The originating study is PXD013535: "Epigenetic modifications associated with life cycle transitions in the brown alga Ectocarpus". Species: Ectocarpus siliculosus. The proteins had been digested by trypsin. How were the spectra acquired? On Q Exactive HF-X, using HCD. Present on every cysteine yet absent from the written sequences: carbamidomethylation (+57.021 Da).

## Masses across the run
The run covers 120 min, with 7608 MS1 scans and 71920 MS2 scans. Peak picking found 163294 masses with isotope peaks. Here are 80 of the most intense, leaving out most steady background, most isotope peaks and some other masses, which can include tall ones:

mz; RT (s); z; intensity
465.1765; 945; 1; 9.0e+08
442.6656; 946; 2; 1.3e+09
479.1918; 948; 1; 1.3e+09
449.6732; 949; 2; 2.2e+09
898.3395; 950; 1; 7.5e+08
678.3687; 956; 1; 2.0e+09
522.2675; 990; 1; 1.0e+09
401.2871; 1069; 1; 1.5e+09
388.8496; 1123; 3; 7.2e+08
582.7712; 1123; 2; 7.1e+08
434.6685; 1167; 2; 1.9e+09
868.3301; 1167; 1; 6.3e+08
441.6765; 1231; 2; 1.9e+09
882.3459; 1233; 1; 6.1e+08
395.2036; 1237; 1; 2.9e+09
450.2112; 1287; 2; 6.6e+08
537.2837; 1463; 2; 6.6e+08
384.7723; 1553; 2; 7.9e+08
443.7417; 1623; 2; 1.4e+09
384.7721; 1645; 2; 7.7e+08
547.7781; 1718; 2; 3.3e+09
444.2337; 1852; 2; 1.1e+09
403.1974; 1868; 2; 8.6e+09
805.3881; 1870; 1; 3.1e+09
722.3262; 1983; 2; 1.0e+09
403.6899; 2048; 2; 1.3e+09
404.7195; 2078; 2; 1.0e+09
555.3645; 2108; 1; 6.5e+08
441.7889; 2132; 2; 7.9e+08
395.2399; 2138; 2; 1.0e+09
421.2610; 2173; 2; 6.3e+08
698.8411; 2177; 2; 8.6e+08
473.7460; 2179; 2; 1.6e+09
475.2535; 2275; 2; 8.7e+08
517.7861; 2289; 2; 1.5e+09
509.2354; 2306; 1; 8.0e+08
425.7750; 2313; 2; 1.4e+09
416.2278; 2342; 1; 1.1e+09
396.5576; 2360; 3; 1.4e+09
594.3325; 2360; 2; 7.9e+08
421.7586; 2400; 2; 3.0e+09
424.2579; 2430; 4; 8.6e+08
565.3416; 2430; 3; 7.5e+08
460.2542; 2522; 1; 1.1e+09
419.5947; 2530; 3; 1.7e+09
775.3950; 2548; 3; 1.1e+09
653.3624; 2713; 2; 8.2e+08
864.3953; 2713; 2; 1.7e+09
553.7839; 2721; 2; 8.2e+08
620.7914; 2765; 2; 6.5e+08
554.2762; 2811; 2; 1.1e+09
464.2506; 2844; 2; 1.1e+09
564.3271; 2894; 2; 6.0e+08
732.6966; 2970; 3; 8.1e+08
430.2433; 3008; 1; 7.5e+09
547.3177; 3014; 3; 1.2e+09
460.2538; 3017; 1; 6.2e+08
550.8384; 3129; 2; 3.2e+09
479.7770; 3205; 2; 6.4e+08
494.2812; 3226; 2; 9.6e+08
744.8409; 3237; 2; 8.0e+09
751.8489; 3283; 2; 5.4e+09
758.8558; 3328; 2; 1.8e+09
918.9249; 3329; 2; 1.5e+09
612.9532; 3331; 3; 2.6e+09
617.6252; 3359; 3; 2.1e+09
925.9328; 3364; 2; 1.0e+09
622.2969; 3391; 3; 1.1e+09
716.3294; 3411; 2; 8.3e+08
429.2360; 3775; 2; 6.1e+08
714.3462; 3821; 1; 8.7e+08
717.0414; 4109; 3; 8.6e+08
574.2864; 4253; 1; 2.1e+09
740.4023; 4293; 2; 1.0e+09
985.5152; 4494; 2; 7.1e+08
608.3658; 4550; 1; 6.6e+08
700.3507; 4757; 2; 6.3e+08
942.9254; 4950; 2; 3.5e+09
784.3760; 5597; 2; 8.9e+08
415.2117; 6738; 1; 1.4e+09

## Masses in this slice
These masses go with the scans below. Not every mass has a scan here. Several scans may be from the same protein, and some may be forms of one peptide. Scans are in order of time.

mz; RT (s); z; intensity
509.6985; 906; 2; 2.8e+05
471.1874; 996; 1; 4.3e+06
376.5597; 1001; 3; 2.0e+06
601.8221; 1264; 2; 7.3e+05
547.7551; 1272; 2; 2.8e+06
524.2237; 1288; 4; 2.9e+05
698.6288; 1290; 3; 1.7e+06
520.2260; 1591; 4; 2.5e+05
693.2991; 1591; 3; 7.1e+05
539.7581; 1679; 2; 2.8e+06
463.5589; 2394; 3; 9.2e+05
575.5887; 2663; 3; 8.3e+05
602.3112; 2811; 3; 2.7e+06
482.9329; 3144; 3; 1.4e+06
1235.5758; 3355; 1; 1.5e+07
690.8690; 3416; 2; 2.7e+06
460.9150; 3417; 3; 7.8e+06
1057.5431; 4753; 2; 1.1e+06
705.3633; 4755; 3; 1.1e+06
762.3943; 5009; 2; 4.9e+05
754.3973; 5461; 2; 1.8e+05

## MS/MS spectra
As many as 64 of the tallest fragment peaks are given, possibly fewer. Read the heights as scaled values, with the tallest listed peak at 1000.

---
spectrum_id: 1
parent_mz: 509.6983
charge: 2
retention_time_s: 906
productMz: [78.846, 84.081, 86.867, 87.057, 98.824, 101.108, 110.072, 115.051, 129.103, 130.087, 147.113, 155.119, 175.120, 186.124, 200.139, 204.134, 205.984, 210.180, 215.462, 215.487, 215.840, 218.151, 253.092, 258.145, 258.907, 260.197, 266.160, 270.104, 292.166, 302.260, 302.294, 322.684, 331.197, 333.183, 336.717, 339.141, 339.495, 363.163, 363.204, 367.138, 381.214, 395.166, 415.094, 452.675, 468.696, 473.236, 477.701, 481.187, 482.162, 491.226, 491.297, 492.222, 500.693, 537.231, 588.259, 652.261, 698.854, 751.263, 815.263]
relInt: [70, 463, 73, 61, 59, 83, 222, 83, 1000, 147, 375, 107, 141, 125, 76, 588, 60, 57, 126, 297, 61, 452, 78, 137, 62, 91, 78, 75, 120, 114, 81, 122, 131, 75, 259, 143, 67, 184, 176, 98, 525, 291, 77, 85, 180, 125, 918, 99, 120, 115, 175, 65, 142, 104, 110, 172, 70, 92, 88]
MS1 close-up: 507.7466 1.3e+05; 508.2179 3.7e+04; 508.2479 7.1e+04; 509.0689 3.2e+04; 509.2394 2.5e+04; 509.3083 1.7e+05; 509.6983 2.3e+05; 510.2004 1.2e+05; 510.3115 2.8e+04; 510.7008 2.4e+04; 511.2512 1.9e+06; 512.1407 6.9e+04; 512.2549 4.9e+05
Suggested sequence: GGDHDGM[Oxidation]EGK
Probability correct: 99%
Assigned peaks: {"K-NH3 immonium": 84.08, "a2": 87.06, "K immonium": 101.11, "H immonium": 110.07, "b2": 115.05, "y1-H2O": 129.10, "y1-NH3": 130.09, "y1": 147.11, "y2-H2O": 186.12, "y2": 204.13, "y3": 333.18, "a4": 339.14, "y7-CH4SO 2+": 363.16, "b4": 367.14, "y7 2+": 395.17, "y8 2+": 452.68, "y5-CH4SO": 473.24, "precursor-CH4SO 2+": 477.70, "y9 2+": 481.19, "b5": 482.16, "precursor-H2O 2+": 500.69, "y5": 537.23, "y6-CH4SO": 588.26, "y6": 652.26, "b8-CH4SO": 751.26, "b8": 815.26}

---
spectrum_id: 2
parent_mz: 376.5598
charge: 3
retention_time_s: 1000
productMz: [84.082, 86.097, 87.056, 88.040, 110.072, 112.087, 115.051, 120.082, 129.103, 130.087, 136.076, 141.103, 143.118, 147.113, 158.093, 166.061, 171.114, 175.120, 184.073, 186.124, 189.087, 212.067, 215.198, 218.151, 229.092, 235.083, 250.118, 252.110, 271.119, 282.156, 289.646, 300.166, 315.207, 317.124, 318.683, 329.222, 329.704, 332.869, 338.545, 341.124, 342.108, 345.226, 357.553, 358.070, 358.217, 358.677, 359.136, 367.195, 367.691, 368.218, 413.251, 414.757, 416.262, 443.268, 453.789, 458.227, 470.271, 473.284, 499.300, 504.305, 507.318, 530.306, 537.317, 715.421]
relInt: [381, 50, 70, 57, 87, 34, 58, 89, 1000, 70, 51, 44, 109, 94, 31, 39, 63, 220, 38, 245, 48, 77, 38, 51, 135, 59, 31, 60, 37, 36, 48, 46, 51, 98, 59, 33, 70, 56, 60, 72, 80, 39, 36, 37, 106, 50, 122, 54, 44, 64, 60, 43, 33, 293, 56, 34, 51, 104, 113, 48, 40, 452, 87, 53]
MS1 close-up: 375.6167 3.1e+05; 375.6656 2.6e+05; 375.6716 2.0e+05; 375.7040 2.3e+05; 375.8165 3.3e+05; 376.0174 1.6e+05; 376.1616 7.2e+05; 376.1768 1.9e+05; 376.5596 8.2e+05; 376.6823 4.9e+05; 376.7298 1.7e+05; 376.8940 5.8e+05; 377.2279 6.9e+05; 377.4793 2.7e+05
Suggested sequence: NLTRIGGLGGR[Methyl]
Probability correct: 45%
Alternative assignments: NLTR[Methyl]IGGLGGR (40%); NNLRILTQR (5%)
Assigned peaks, taking the likeliest candidate: {"L/I immonium": 86.10, "a1": 87.06, "R-NH3 immonium": 112.09, "y10 3+": 338.55, "b8 2+": 413.25, "y4": 416.26, "b10 2+": 470.27, "y5": 473.28, "y10 2+": 507.32, "y6": 530.31}

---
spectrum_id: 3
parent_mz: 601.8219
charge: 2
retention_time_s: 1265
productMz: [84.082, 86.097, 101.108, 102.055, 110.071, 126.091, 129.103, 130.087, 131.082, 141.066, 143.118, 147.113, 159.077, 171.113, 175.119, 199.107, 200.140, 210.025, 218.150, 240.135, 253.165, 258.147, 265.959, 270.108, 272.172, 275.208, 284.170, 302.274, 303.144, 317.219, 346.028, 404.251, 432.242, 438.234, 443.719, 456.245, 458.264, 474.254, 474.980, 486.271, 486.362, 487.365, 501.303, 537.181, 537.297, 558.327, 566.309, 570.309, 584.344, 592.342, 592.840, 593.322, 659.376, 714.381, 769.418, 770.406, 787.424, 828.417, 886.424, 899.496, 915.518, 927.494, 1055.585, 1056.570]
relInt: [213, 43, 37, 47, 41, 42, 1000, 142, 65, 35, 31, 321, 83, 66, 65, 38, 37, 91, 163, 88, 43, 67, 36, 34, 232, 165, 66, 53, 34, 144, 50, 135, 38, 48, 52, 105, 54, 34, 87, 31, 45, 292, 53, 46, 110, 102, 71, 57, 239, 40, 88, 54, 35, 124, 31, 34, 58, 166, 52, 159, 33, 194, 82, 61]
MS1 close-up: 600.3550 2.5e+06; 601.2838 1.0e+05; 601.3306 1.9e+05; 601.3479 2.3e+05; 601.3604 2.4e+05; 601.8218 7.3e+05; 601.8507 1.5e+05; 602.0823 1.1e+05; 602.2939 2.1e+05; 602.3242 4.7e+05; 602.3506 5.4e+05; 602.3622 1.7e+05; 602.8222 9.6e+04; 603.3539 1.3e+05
Suggested sequence: ASEKQNLDVAK
Probability correct: 99%
Assigned peaks: {"K-NH3 immonium": 84.08, "L/I immonium": 86.10, "K immonium": 101.11, "E immonium": 102.06, "y1-H2O": 129.10, "y1-NH3": 130.09, "a2": 131.08, "b2-H2O": 141.07, "y1": 147.11, "b2": 159.08, "y2-H2O": 200.14, "y2": 218.15, "b3-H2O": 270.11, "y3": 317.22, "y4": 432.24, "b8 2+": 443.72, "y8 2+": 458.26, "y10 2+": 566.31, "y6": 659.38, "y7-H2O": 769.42, "y7-NH3": 770.41, "y7": 787.42, "b8": 886.42, "y8": 915.52}
Likely also present: LRSEIDNVKK/2 at m/z 601.35, with y2 275.21, b4 486.27, b6 714.38, b7 828.42, b8 927.49, b9 1055.59

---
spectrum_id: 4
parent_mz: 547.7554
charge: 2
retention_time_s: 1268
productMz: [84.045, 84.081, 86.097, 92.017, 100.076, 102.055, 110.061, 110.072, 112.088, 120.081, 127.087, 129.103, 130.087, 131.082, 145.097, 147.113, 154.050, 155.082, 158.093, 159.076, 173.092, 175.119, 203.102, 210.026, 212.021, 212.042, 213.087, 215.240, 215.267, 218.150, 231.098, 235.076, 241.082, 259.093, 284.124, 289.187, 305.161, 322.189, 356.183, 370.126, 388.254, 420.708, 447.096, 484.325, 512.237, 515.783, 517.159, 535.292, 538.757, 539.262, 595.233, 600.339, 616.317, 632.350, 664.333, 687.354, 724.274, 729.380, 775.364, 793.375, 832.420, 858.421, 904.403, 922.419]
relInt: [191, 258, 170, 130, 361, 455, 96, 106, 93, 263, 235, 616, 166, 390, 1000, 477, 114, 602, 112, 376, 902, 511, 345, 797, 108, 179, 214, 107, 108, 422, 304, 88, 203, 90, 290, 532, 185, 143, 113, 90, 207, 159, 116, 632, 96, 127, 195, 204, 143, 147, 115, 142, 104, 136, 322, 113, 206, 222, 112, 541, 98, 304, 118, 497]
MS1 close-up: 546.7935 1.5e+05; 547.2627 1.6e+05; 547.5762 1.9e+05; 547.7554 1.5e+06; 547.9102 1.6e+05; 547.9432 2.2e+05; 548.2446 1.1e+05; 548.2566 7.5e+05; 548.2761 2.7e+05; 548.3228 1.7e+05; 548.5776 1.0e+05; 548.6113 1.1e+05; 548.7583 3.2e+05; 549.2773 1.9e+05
Suggested sequence: ATEEEM[Oxidation]VAAK
Probability correct: 99%
Assigned peaks: {"E-H2O immonium": 84.05, "K-NH3 immonium": 84.08, "E immonium": 102.06, "y1-H2O": 129.10, "y1-NH3": 130.09, "a2": 145.10, "y1": 147.11, "b2-H2O": 155.08, "b2": 173.09, "y2": 218.15, "b3-H2O": 284.12, "y3": 289.19, "y4": 388.25, "y9 2+": 512.24, "y5": 535.29, "y6-CH4SO": 600.34, "y6": 664.33, "y7-CH4SO": 729.38, "y7-H2O": 775.36, "y7": 793.38, "y8-CH4SO": 858.42, "y8-H2O": 904.40, "y8": 922.42}

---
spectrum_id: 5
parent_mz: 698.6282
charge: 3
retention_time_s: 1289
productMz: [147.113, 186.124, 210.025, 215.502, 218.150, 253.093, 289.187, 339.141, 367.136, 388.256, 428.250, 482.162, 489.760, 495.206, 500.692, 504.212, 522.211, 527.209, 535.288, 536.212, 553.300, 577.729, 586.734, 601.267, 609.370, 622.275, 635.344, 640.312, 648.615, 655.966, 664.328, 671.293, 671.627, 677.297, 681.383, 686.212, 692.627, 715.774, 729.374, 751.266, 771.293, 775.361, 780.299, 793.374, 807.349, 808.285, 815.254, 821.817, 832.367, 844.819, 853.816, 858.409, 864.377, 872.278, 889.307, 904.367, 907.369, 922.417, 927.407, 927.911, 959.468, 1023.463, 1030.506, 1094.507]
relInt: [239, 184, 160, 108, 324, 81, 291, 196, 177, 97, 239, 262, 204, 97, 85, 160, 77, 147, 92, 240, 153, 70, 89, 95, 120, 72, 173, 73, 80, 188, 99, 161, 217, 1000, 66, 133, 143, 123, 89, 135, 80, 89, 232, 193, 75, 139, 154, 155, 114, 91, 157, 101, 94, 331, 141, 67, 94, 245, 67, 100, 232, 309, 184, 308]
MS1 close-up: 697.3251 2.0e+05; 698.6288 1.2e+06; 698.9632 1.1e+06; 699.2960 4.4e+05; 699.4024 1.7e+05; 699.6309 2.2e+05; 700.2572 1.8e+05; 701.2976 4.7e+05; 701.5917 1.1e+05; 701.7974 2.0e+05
Compared with scan 4, this peptide measures about 999.37 Da heavier. Recurring here: scan 4's y1, y2, y3, y4, y5, y6, y7 and y8.
Suggested sequence: GGDHDGM[Oxidation]EGKATEEEM[Oxidation]VAAK
Probability correct: 99%
Assigned peaks: {"y1": 147.11, "int GK": 186.12, "y2": 218.15, "int DH": 253.09, "y3": 289.19, "a4": 339.14, "b4": 367.14, "y4": 388.26, "b5": 482.16, "b10 2+": 500.69, "b11-H2O 2+": 527.21, "y5": 535.29, "b11 2+": 536.21, "b12-H2O 2+": 577.73, "b12 2+": 586.73, "y17 3+": 622.28, "y12 2+": 640.31, "y6": 664.33, "precursor-CH4SO 3+": 677.30, "b7": 686.21, "precursor-H2O 3+": 692.63, "b14 2+": 715.77, "y7-CH4SO": 729.37, "b8-CH4SO": 751.27, "b15-H2O 2+": 771.29, "y7-H2O": 775.36, "b15 2+": 780.30, "y7": 793.37, "b9-CH4SO": 808.29, "b8": 815.25, "b16-H2O 2+": 844.82, "b16 2+": 853.82, "y16 2+": 864.38, "b9": 872.28, "y8": 922.42, "y9-CH4SO": 959.47, "y9": 1023.46, "y10-CH4SO": 1030.51, "y10": 1094.51}

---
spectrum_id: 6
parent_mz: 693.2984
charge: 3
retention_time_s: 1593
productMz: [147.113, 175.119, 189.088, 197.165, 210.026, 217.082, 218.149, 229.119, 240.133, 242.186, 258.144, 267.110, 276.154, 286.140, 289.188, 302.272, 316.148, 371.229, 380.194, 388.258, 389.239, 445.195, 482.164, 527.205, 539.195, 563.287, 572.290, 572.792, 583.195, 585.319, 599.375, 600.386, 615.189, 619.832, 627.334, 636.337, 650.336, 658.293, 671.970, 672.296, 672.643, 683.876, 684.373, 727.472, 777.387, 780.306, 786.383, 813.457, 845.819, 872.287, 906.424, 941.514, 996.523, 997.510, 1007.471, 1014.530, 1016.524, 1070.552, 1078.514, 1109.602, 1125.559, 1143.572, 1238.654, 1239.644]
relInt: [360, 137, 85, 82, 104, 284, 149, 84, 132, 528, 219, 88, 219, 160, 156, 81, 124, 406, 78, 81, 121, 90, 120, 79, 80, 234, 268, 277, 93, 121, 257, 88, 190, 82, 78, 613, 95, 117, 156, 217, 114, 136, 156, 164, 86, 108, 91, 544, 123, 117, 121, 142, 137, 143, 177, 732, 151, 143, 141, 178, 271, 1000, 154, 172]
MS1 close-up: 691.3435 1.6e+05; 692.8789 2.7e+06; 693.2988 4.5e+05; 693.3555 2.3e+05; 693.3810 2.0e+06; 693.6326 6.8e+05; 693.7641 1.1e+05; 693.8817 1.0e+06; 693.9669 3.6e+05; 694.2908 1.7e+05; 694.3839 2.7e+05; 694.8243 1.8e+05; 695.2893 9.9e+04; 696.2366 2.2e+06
Against scan 5, this peptide measures about 15.99 Da lighter. Recurring here: that scan's b5, b9, b15 2+, y1, y2, y3 and y4. Shifted by that mass, divided by the ion's charge: that scan's b16 2+ to 845.82, y7 to 777.39, y8 to 906.42, y9 to 1007.47, y10 to 1078.51.
Suggested sequence: GGDHDGM[Oxidation]EGKATEEEMVAAK
Probability correct: 99%
Assigned peaks: {"y1": 147.11, "y2": 218.15, "y3": 289.19, "y4-NH3": 371.23, "y7-H2O 2+": 380.19, "y4": 388.26, "y8-NH3 2+": 445.20, "b5": 482.16, "b11-H2O 2+": 527.21, "b6": 539.20, "precursor-CH4SO 3+": 671.97, "y7": 777.39, "b15 2+": 780.31, "b16 2+": 845.82, "b9": 872.29, "y8": 906.42, "y9": 1007.47, "y10": 1078.51}

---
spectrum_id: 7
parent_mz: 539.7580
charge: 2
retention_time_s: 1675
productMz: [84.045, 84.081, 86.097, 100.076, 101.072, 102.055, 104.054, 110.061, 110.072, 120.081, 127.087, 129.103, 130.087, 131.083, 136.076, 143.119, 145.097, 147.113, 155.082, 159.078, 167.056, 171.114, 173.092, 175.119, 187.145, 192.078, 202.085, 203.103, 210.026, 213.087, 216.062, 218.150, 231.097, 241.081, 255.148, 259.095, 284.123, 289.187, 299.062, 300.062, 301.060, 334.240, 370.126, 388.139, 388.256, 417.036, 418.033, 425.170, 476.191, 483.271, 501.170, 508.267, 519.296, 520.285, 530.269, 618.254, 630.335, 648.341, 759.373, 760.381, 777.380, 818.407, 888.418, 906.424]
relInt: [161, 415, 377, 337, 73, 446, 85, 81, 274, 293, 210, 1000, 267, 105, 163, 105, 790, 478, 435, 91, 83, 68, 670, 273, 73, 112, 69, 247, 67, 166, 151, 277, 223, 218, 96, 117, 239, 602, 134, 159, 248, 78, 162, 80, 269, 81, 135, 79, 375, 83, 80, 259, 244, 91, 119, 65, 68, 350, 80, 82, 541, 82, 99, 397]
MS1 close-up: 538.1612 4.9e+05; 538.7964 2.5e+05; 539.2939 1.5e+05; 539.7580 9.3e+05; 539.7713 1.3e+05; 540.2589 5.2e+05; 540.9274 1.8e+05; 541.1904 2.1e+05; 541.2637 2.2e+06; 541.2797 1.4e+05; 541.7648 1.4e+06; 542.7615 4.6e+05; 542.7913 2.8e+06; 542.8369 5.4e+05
Relative to scan 4, this peptide measures about 15.99 Da lighter. Recurring here: scan 4's b2, y1, y2, y3 and y4. Moved by the same mass: scan 4's y5 to 519.30, y6 to 648.34, y7 to 777.38, y8 to 906.42.
Suggested sequence: ATEEEMVAAK
Probability correct: 99%
Assigned peaks: {"E-H2O immonium": 84.05, "K-NH3 immonium": 84.08, "E immonium": 102.06, "M immonium": 104.05, "y1-H2O": 129.10, "y1-NH3": 130.09, "int VA-CO": 143.12, "a2": 145.10, "y1": 147.11, "b2-H2O": 155.08, "int VA": 171.11, "b2": 173.09, "int TE-CO": 203.10, "int TE-H2O": 213.09, "y2": 218.15, "int TE": 231.10, "int EE-H2O": 241.08, "int EE": 259.10, "b3-H2O": 284.12, "y3": 289.19, "y4": 388.26, "y5": 519.30, "y6-H2O": 630.34, "y6": 648.34, "y7-H2O": 759.37, "y7": 777.38, "y8-H2O": 888.42, "y8": 906.42}

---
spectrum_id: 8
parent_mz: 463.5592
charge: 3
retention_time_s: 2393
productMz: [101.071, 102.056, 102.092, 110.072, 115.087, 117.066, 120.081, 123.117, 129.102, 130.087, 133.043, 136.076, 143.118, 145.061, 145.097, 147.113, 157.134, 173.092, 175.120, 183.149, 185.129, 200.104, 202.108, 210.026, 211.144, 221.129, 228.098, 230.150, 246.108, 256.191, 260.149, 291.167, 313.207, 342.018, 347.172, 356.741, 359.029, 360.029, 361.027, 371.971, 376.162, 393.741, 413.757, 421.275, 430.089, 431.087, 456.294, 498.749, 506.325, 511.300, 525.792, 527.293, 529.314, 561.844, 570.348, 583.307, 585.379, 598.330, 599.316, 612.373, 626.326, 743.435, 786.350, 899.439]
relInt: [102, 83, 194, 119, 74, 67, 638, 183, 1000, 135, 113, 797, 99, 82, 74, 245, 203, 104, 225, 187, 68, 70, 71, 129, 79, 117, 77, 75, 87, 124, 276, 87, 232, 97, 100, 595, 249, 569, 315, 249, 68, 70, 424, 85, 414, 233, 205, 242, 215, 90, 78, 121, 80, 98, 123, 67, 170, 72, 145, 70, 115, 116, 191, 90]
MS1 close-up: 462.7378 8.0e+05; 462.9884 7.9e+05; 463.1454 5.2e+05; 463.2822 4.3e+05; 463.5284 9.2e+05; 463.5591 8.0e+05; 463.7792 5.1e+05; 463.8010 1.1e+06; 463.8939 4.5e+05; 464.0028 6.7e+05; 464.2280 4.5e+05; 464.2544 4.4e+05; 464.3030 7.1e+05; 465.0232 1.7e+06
Suggested sequence: SGTFPLCDGAHVK
Probability correct: 99%
Assigned peaks: {"H immonium": 110.07, "a2": 117.07, "F immonium": 120.08, "y1-H2O": 129.10, "y1-NH3": 130.09, "C(cam) immonium": 133.04, "b2": 145.06, "y1": 147.11, "b3-H2O": 228.10, "b3": 246.11, "y9 2+": 498.75, "y5": 511.30, "y6": 626.33, "y7": 786.35, "y8": 899.44}

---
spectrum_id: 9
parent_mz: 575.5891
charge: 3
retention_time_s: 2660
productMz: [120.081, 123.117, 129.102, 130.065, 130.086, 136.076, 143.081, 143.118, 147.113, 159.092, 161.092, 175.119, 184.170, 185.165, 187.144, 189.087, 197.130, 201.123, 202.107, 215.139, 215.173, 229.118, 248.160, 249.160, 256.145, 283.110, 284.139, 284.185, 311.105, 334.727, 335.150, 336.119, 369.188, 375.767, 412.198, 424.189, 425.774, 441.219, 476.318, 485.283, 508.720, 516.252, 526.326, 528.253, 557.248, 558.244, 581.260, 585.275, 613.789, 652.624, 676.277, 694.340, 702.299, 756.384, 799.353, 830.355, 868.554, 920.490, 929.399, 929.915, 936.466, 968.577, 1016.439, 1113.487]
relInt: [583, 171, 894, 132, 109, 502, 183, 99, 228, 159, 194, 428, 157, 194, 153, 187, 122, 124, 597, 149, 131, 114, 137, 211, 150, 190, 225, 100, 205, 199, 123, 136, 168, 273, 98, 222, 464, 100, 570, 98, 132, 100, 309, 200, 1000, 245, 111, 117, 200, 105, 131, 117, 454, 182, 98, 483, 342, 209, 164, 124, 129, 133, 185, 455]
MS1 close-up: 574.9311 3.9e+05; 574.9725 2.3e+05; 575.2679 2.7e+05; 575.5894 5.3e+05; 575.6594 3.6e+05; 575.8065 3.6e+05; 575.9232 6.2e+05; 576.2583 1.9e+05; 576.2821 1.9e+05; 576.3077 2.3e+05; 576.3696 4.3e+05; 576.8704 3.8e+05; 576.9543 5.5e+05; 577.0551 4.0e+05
Suggested sequence: STM[Oxidation]YLPWQCSHER[Methyl]
Probability correct: 75%
Alternative assignments: STM[Oxidation]YLPWQCSHE[Methyl]R (20%)
Assigned peaks, taking the likeliest candidate: {"Y immonium": 136.08, "W immonium": 159.09, "a2": 161.09, "b2": 189.09, "b3": 336.12, "int PWQ": 412.20, "int M[Oxidation]YL": 424.19, "y7 2+": 508.72, "y8 2+": 557.25, "y9 2+": 613.79, "y5": 702.30, "y6": 830.36, "y7": 1016.44, "y8": 1113.49}

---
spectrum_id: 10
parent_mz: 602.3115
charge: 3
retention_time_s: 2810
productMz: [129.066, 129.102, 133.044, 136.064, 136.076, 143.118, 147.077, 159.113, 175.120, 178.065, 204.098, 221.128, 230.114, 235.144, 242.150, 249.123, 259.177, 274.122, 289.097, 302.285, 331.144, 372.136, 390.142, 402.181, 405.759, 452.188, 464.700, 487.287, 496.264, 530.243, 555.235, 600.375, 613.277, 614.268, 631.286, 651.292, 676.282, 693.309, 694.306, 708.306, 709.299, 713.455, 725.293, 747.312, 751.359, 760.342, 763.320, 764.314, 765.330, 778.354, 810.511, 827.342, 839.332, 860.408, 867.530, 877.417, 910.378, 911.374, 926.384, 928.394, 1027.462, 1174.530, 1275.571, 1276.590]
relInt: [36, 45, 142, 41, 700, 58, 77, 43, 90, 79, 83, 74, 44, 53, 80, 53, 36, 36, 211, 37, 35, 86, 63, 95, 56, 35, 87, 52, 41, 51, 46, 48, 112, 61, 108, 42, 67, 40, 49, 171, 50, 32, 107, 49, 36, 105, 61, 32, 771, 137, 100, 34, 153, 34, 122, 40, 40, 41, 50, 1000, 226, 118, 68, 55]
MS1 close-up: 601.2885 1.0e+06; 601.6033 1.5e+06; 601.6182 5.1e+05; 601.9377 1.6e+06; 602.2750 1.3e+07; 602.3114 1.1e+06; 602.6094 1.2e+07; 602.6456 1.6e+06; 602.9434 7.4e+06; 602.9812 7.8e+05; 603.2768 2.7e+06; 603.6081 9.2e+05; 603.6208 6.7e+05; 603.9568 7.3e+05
Suggested sequence: HNEATGDNVGPLIVSGPK
Probability correct: 90%
Assigned peaks: {"y1-H2O": 129.10, "y5-H2O 2+": 235.14, "y8 2+": 405.76, "b4": 452.19, "y5": 487.29, "y6": 600.38, "y7": 713.46, "b7": 725.29, "y8": 810.51, "b8": 839.33, "y9": 867.53}

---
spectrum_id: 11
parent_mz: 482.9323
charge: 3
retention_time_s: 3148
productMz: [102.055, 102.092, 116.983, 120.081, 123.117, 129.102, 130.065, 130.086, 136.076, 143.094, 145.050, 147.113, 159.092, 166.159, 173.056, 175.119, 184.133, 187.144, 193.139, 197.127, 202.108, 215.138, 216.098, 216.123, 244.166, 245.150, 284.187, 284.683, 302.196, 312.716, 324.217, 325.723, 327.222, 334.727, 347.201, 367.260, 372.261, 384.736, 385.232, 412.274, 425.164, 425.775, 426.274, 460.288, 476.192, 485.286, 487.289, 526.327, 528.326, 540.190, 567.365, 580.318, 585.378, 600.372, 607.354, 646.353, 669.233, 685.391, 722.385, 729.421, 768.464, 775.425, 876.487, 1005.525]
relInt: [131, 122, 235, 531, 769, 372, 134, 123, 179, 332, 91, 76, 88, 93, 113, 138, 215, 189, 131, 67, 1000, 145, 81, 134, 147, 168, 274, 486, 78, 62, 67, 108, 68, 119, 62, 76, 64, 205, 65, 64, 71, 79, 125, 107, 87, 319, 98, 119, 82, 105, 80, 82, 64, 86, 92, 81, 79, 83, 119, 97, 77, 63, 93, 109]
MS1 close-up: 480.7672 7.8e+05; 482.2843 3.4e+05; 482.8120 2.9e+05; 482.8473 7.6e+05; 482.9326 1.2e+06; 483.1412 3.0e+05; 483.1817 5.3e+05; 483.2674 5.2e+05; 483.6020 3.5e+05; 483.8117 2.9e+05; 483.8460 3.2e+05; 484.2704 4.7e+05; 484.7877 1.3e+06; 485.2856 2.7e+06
Suggested sequence: INTIEFELDKPK
Probability correct: 85%
Assigned peaks: {"E immonium": 102.06, "F immonium": 120.08, "y1-H2O": 129.10, "y1-NH3": 130.09, "y1": 147.11, "y2": 244.17, "y3": 372.26, "y4": 487.29, "y5": 600.37, "y6": 729.42, "y7": 876.49, "y8": 1005.53}

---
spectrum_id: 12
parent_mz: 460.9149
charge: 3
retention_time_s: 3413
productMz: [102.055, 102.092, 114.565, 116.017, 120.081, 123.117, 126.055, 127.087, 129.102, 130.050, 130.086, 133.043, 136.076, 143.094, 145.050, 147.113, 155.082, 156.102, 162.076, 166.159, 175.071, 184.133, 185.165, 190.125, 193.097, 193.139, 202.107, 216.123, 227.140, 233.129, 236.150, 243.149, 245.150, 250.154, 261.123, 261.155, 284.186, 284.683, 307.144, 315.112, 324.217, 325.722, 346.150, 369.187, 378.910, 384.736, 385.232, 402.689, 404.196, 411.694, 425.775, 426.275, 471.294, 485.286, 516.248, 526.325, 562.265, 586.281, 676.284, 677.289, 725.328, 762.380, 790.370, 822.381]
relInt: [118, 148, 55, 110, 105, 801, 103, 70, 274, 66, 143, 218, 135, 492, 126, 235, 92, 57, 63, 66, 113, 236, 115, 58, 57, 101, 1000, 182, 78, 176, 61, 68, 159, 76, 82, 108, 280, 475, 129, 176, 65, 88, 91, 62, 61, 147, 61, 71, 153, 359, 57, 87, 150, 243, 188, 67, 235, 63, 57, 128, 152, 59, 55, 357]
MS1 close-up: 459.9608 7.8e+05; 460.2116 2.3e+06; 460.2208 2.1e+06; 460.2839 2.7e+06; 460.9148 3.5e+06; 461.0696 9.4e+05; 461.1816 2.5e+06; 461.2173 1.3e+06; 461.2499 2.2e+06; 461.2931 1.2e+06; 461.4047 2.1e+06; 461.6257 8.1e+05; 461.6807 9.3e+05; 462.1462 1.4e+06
Suggested sequence: DSCAHLLLPLNK
Probability correct: 90%
Assigned peaks: {"y1-H2O": 129.10, "y1-NH3": 130.09, "C(cam) immonium": 133.04, "y1": 147.11, "a2": 175.07, "y4 2+": 236.15, "y2": 261.16, "y4": 471.29}

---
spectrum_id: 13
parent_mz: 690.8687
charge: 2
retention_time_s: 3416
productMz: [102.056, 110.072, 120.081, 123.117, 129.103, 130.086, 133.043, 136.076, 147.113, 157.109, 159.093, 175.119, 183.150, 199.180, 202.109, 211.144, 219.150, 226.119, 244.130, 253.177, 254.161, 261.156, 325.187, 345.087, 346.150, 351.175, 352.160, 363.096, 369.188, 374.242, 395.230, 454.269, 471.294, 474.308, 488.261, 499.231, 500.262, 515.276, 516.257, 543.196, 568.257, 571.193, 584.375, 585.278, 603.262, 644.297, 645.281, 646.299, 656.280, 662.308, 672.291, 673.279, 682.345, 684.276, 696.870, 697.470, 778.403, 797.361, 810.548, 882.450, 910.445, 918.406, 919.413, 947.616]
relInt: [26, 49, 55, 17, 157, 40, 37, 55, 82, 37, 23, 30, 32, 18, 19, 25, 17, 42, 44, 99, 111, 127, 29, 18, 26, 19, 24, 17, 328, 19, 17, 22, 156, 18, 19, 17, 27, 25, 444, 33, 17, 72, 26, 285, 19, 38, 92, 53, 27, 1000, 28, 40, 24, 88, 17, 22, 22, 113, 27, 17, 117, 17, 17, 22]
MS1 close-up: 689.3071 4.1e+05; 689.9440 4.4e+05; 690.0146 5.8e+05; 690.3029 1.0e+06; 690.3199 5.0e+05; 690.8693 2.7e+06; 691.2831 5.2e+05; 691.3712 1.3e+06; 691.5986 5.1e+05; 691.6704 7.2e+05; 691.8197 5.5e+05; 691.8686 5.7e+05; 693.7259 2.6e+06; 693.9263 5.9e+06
Same neutral mass as scan 12, in a different charge state and at about the same time. Recurring here: scan 12's y1, y2 and y4.
Suggested sequence: DSCAHLLLPLNK
Probability correct: 99%
Assigned peaks: {"H immonium": 110.07, "y1-H2O": 129.10, "y1-NH3": 130.09, "C(cam) immonium": 133.04, "y1": 147.11, "y2-NH3": 244.13, "y2": 261.16, "int PLN": 325.19, "b3-H2O": 345.09, "b3": 363.10, "y3": 374.24, "y4-NH3": 454.27, "y4": 471.29, "y8 2+": 474.31, "a5": 543.20, "b5": 571.19, "y5": 584.38, "a6": 656.28, "precursor-NH3 2+": 682.35, "b6": 684.28, "y6": 697.47, "b7": 797.36, "y7": 810.55, "a8": 882.45, "b8": 910.45, "y8": 947.62}

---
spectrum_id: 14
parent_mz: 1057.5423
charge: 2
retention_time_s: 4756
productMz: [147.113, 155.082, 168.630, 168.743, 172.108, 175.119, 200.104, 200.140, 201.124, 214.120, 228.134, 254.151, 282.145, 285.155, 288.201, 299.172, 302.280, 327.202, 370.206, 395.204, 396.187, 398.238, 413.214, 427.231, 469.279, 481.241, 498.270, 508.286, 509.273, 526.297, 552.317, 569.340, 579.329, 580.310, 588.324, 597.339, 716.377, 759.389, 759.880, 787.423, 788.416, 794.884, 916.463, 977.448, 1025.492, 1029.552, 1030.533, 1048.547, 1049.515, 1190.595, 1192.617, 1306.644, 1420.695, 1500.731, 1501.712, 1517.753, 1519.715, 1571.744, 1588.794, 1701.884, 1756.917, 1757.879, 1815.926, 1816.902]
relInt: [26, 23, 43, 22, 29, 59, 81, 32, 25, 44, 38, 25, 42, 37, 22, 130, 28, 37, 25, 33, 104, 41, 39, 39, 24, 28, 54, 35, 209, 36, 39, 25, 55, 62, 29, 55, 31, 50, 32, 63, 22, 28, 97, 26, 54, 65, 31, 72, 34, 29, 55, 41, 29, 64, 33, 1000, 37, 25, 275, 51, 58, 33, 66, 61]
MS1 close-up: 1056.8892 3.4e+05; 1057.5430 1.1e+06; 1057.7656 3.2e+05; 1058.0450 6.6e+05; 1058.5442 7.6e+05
Suggested sequence: QAVNLAPNNYIEAQNWLR
Probability correct: 99%
Assigned peaks: {"a2": 172.11, "y1": 175.12, "b2": 200.10, "int NL-CO": 200.14, "int VN": 214.12, "int NL": 228.13, "b3-NH3": 282.15, "int AVN": 285.16, "y2": 288.20, "b3": 299.17, "int VNL": 327.20, "b4-H2O": 395.20, "b4-NH3": 396.19, "int AVNL": 398.24, "b4": 413.21, "b5-H2O": 508.29, "b5-NH3": 509.27, "b5": 526.30, "a6": 569.34, "b6-H2O": 579.33, "b6-NH3": 580.31, "y4": 588.32, "b6": 597.34, "y5": 716.38, "y12 2+": 759.39, "y6": 787.42, "y13 2+": 794.88, "y7": 916.46, "y8": 1029.55, "precursor-H2O 2+": 1048.55, "y9": 1192.62, "y10": 1306.64, "y11": 1420.70, "y12-NH3": 1500.73, "y12": 1517.75, "y13-NH3": 1571.74, "y13": 1588.79, "y14": 1701.88, "y15": 1815.93}

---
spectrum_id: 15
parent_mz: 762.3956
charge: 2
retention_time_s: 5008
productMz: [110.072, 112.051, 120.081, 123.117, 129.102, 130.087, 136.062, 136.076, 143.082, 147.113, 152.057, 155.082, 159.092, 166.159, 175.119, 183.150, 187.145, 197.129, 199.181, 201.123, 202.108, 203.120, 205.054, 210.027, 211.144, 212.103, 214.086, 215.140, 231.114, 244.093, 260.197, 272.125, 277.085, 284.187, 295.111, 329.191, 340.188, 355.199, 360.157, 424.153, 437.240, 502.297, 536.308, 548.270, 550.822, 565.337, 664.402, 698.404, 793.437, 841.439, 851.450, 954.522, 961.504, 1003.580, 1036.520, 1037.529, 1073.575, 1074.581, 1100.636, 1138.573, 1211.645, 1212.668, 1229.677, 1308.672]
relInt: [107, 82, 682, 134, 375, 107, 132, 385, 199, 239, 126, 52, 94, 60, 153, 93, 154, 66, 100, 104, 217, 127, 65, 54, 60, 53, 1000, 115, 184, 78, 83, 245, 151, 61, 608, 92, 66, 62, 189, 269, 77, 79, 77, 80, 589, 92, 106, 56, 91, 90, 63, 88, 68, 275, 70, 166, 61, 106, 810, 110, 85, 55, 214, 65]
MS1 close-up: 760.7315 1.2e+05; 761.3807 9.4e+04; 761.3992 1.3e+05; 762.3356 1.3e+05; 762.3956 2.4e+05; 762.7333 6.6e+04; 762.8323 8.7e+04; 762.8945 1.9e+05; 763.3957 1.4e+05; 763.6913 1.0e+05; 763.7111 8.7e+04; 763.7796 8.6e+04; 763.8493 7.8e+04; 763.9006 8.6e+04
Suggested sequence: FM[Oxidation]EPPLEVFSALK
Probability correct: 99%
Assigned peaks: {"F immonium": 120.08, "y1-H2O": 129.10, "y1-NH3": 130.09, "y1": 147.11, "int PL-CO": 183.15, "int PL": 211.14, "b2-CH4SO": 231.11, "y2": 260.20, "int M[Oxidation]E": 277.09, "b2": 295.11, "int PLE": 340.19, "b3-CH4SO": 360.16, "b3": 424.15, "int EPPL": 437.24, "y9 2+": 502.30, "int PPLEV": 536.31, "y10 2+": 550.82, "y5": 565.34, "y6": 664.40, "y7": 793.44, "y9": 1003.58, "y10": 1100.64, "y11": 1229.68}

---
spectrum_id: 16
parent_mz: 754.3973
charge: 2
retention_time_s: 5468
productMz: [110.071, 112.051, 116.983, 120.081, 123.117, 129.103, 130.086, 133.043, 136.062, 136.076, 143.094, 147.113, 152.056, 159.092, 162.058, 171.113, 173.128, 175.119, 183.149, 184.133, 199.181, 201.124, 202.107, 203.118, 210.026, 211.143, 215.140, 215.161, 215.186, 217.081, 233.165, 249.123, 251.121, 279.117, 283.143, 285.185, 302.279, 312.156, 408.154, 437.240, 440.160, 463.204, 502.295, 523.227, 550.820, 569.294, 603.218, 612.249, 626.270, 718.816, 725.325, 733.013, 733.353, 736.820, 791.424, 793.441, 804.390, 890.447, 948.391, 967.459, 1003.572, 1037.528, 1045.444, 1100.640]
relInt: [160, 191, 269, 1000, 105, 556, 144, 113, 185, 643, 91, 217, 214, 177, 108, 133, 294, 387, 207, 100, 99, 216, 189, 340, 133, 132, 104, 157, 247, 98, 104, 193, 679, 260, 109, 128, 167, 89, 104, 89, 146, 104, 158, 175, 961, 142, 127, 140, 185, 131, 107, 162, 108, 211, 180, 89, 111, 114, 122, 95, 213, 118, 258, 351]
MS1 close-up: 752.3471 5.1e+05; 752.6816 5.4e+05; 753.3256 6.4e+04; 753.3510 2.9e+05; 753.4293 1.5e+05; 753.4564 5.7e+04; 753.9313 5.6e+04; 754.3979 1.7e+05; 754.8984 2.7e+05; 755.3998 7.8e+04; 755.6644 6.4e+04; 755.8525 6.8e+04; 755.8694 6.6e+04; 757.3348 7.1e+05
Against scan 15, the neutral mass is about 16.00 Da lighter. Recurring here: that scan's y1, y7, y9, y9 2+, y10 and y10 2+. Moved by the same mass: scan 15's b2 to 279.12, b3 to 408.15.
Suggested sequence: FMEPPLEVFSALK
Probability correct: 90%
Assigned peaks: {"F immonium": 120.08, "y1-H2O": 129.10, "y1-NH3": 130.09, "y1": 147.11, "a2": 251.12, "b2": 279.12, "b3": 408.15, "int EPPL": 437.24, "y9 2+": 502.30, "y10 2+": 550.82, "y7": 793.44, "y9": 1003.57, "y10": 1100.64}

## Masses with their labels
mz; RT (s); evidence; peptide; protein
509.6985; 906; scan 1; GGDHDGM[Oxidation]EGK; NADH dehydrogenase [ubiquinone] 1 beta subcomplex subunit 7 (D7FZ56)
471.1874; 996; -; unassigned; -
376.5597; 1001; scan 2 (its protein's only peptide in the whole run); NLTRIGGLGGR[Methyl] (modification uncertain); Uncharacterized protein (D7G2S5) (rests on one peptide)
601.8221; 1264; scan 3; ASEKQNLDVAK; ycf3
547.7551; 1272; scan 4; ATEEEM[Oxidation]VAAK; NADH dehydrogenase [ubiquinone] 1 beta subcomplex subunit 7 (D7FZ56)
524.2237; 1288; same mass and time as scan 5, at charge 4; GGDHDGM[Oxidation]EGKATEEEM[Oxidation]VAAK; NADH dehydrogenase [ubiquinone] 1 beta subcomplex subunit 7 (D7FZ56)
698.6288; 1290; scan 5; GGDHDGM[Oxidation]EGKATEEEM[Oxidation]VAAK; NADH dehydrogenase [ubiquinone] 1 beta subcomplex subunit 7 (D7FZ56)
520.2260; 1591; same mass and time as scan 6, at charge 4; GGDHDGM[Oxidation]EGKATEEEMVAAK; NADH dehydrogenase [ubiquinone] 1 beta subcomplex subunit 7 (D7FZ56)
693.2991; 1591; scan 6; GGDHDGM[Oxidation]EGKATEEEMVAAK; NADH dehydrogenase [ubiquinone] 1 beta subcomplex subunit 7 (D7FZ56)
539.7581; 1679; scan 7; ATEEEMVAAK; NADH dehydrogenase [ubiquinone] 1 beta subcomplex subunit 7 (D7FZ56)
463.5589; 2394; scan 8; SGTFPLCDGAHVK; CisD
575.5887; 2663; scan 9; STM[Oxidation]YLPWQCSHER[Methyl] (site uncertain); NADH dehydrogenase [ubiquinone] 1 beta subcomplex subunit 7 (D7FZ56)
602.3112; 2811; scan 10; HNEATGDNVGPLIVSGPK; CisD
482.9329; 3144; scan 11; INTIEFELDKPK; CisD
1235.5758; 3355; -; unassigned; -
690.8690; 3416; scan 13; DSCAHLLLPLNK; NADH dehydrogenase [ubiquinone] 1 beta subcomplex subunit 7 (D7FZ56)
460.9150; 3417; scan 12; DSCAHLLLPLNK; NADH dehydrogenase [ubiquinone] 1 beta subcomplex subunit 7 (D7FZ56)
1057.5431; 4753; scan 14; QAVNLAPNNYIEAQNWLR; ycf3
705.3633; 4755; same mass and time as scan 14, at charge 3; QAVNLAPNNYIEAQNWLR; ycf3
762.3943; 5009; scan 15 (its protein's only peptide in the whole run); FM[Oxidation]EPPLEVFSALK; RNA helicase (D7G332) (rests on one peptide)
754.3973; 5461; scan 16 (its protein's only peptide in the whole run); FMEPPLEVFSALK; RNA helicase (D7G332) (rests on one peptide)

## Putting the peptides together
- Scans 1, 4, 5, 6, 7, 9, 12 and 13: 5 peptides of NADH dehydrogenase [ubiquinone] 1 beta subcomplex subunit 7 (Esi_0355_0019, D7FZ56). These scans cover residues 2-21, 28-39 and 43-55 of its 79 residues.
- Scans 3 and 14: 2 peptides of Photosystem I assembly protein Ycf3 (ycf3, D1J7B5). These scans cover residues 123-133 and 145-162 of its 169 residues.
- Scans 8, 10 and 11: 3 peptides of CDGSH iron sulfur domain-containing protein (CisD, D8LP22). These scans cover residues 38-49 and 70-100 of its 102 residues.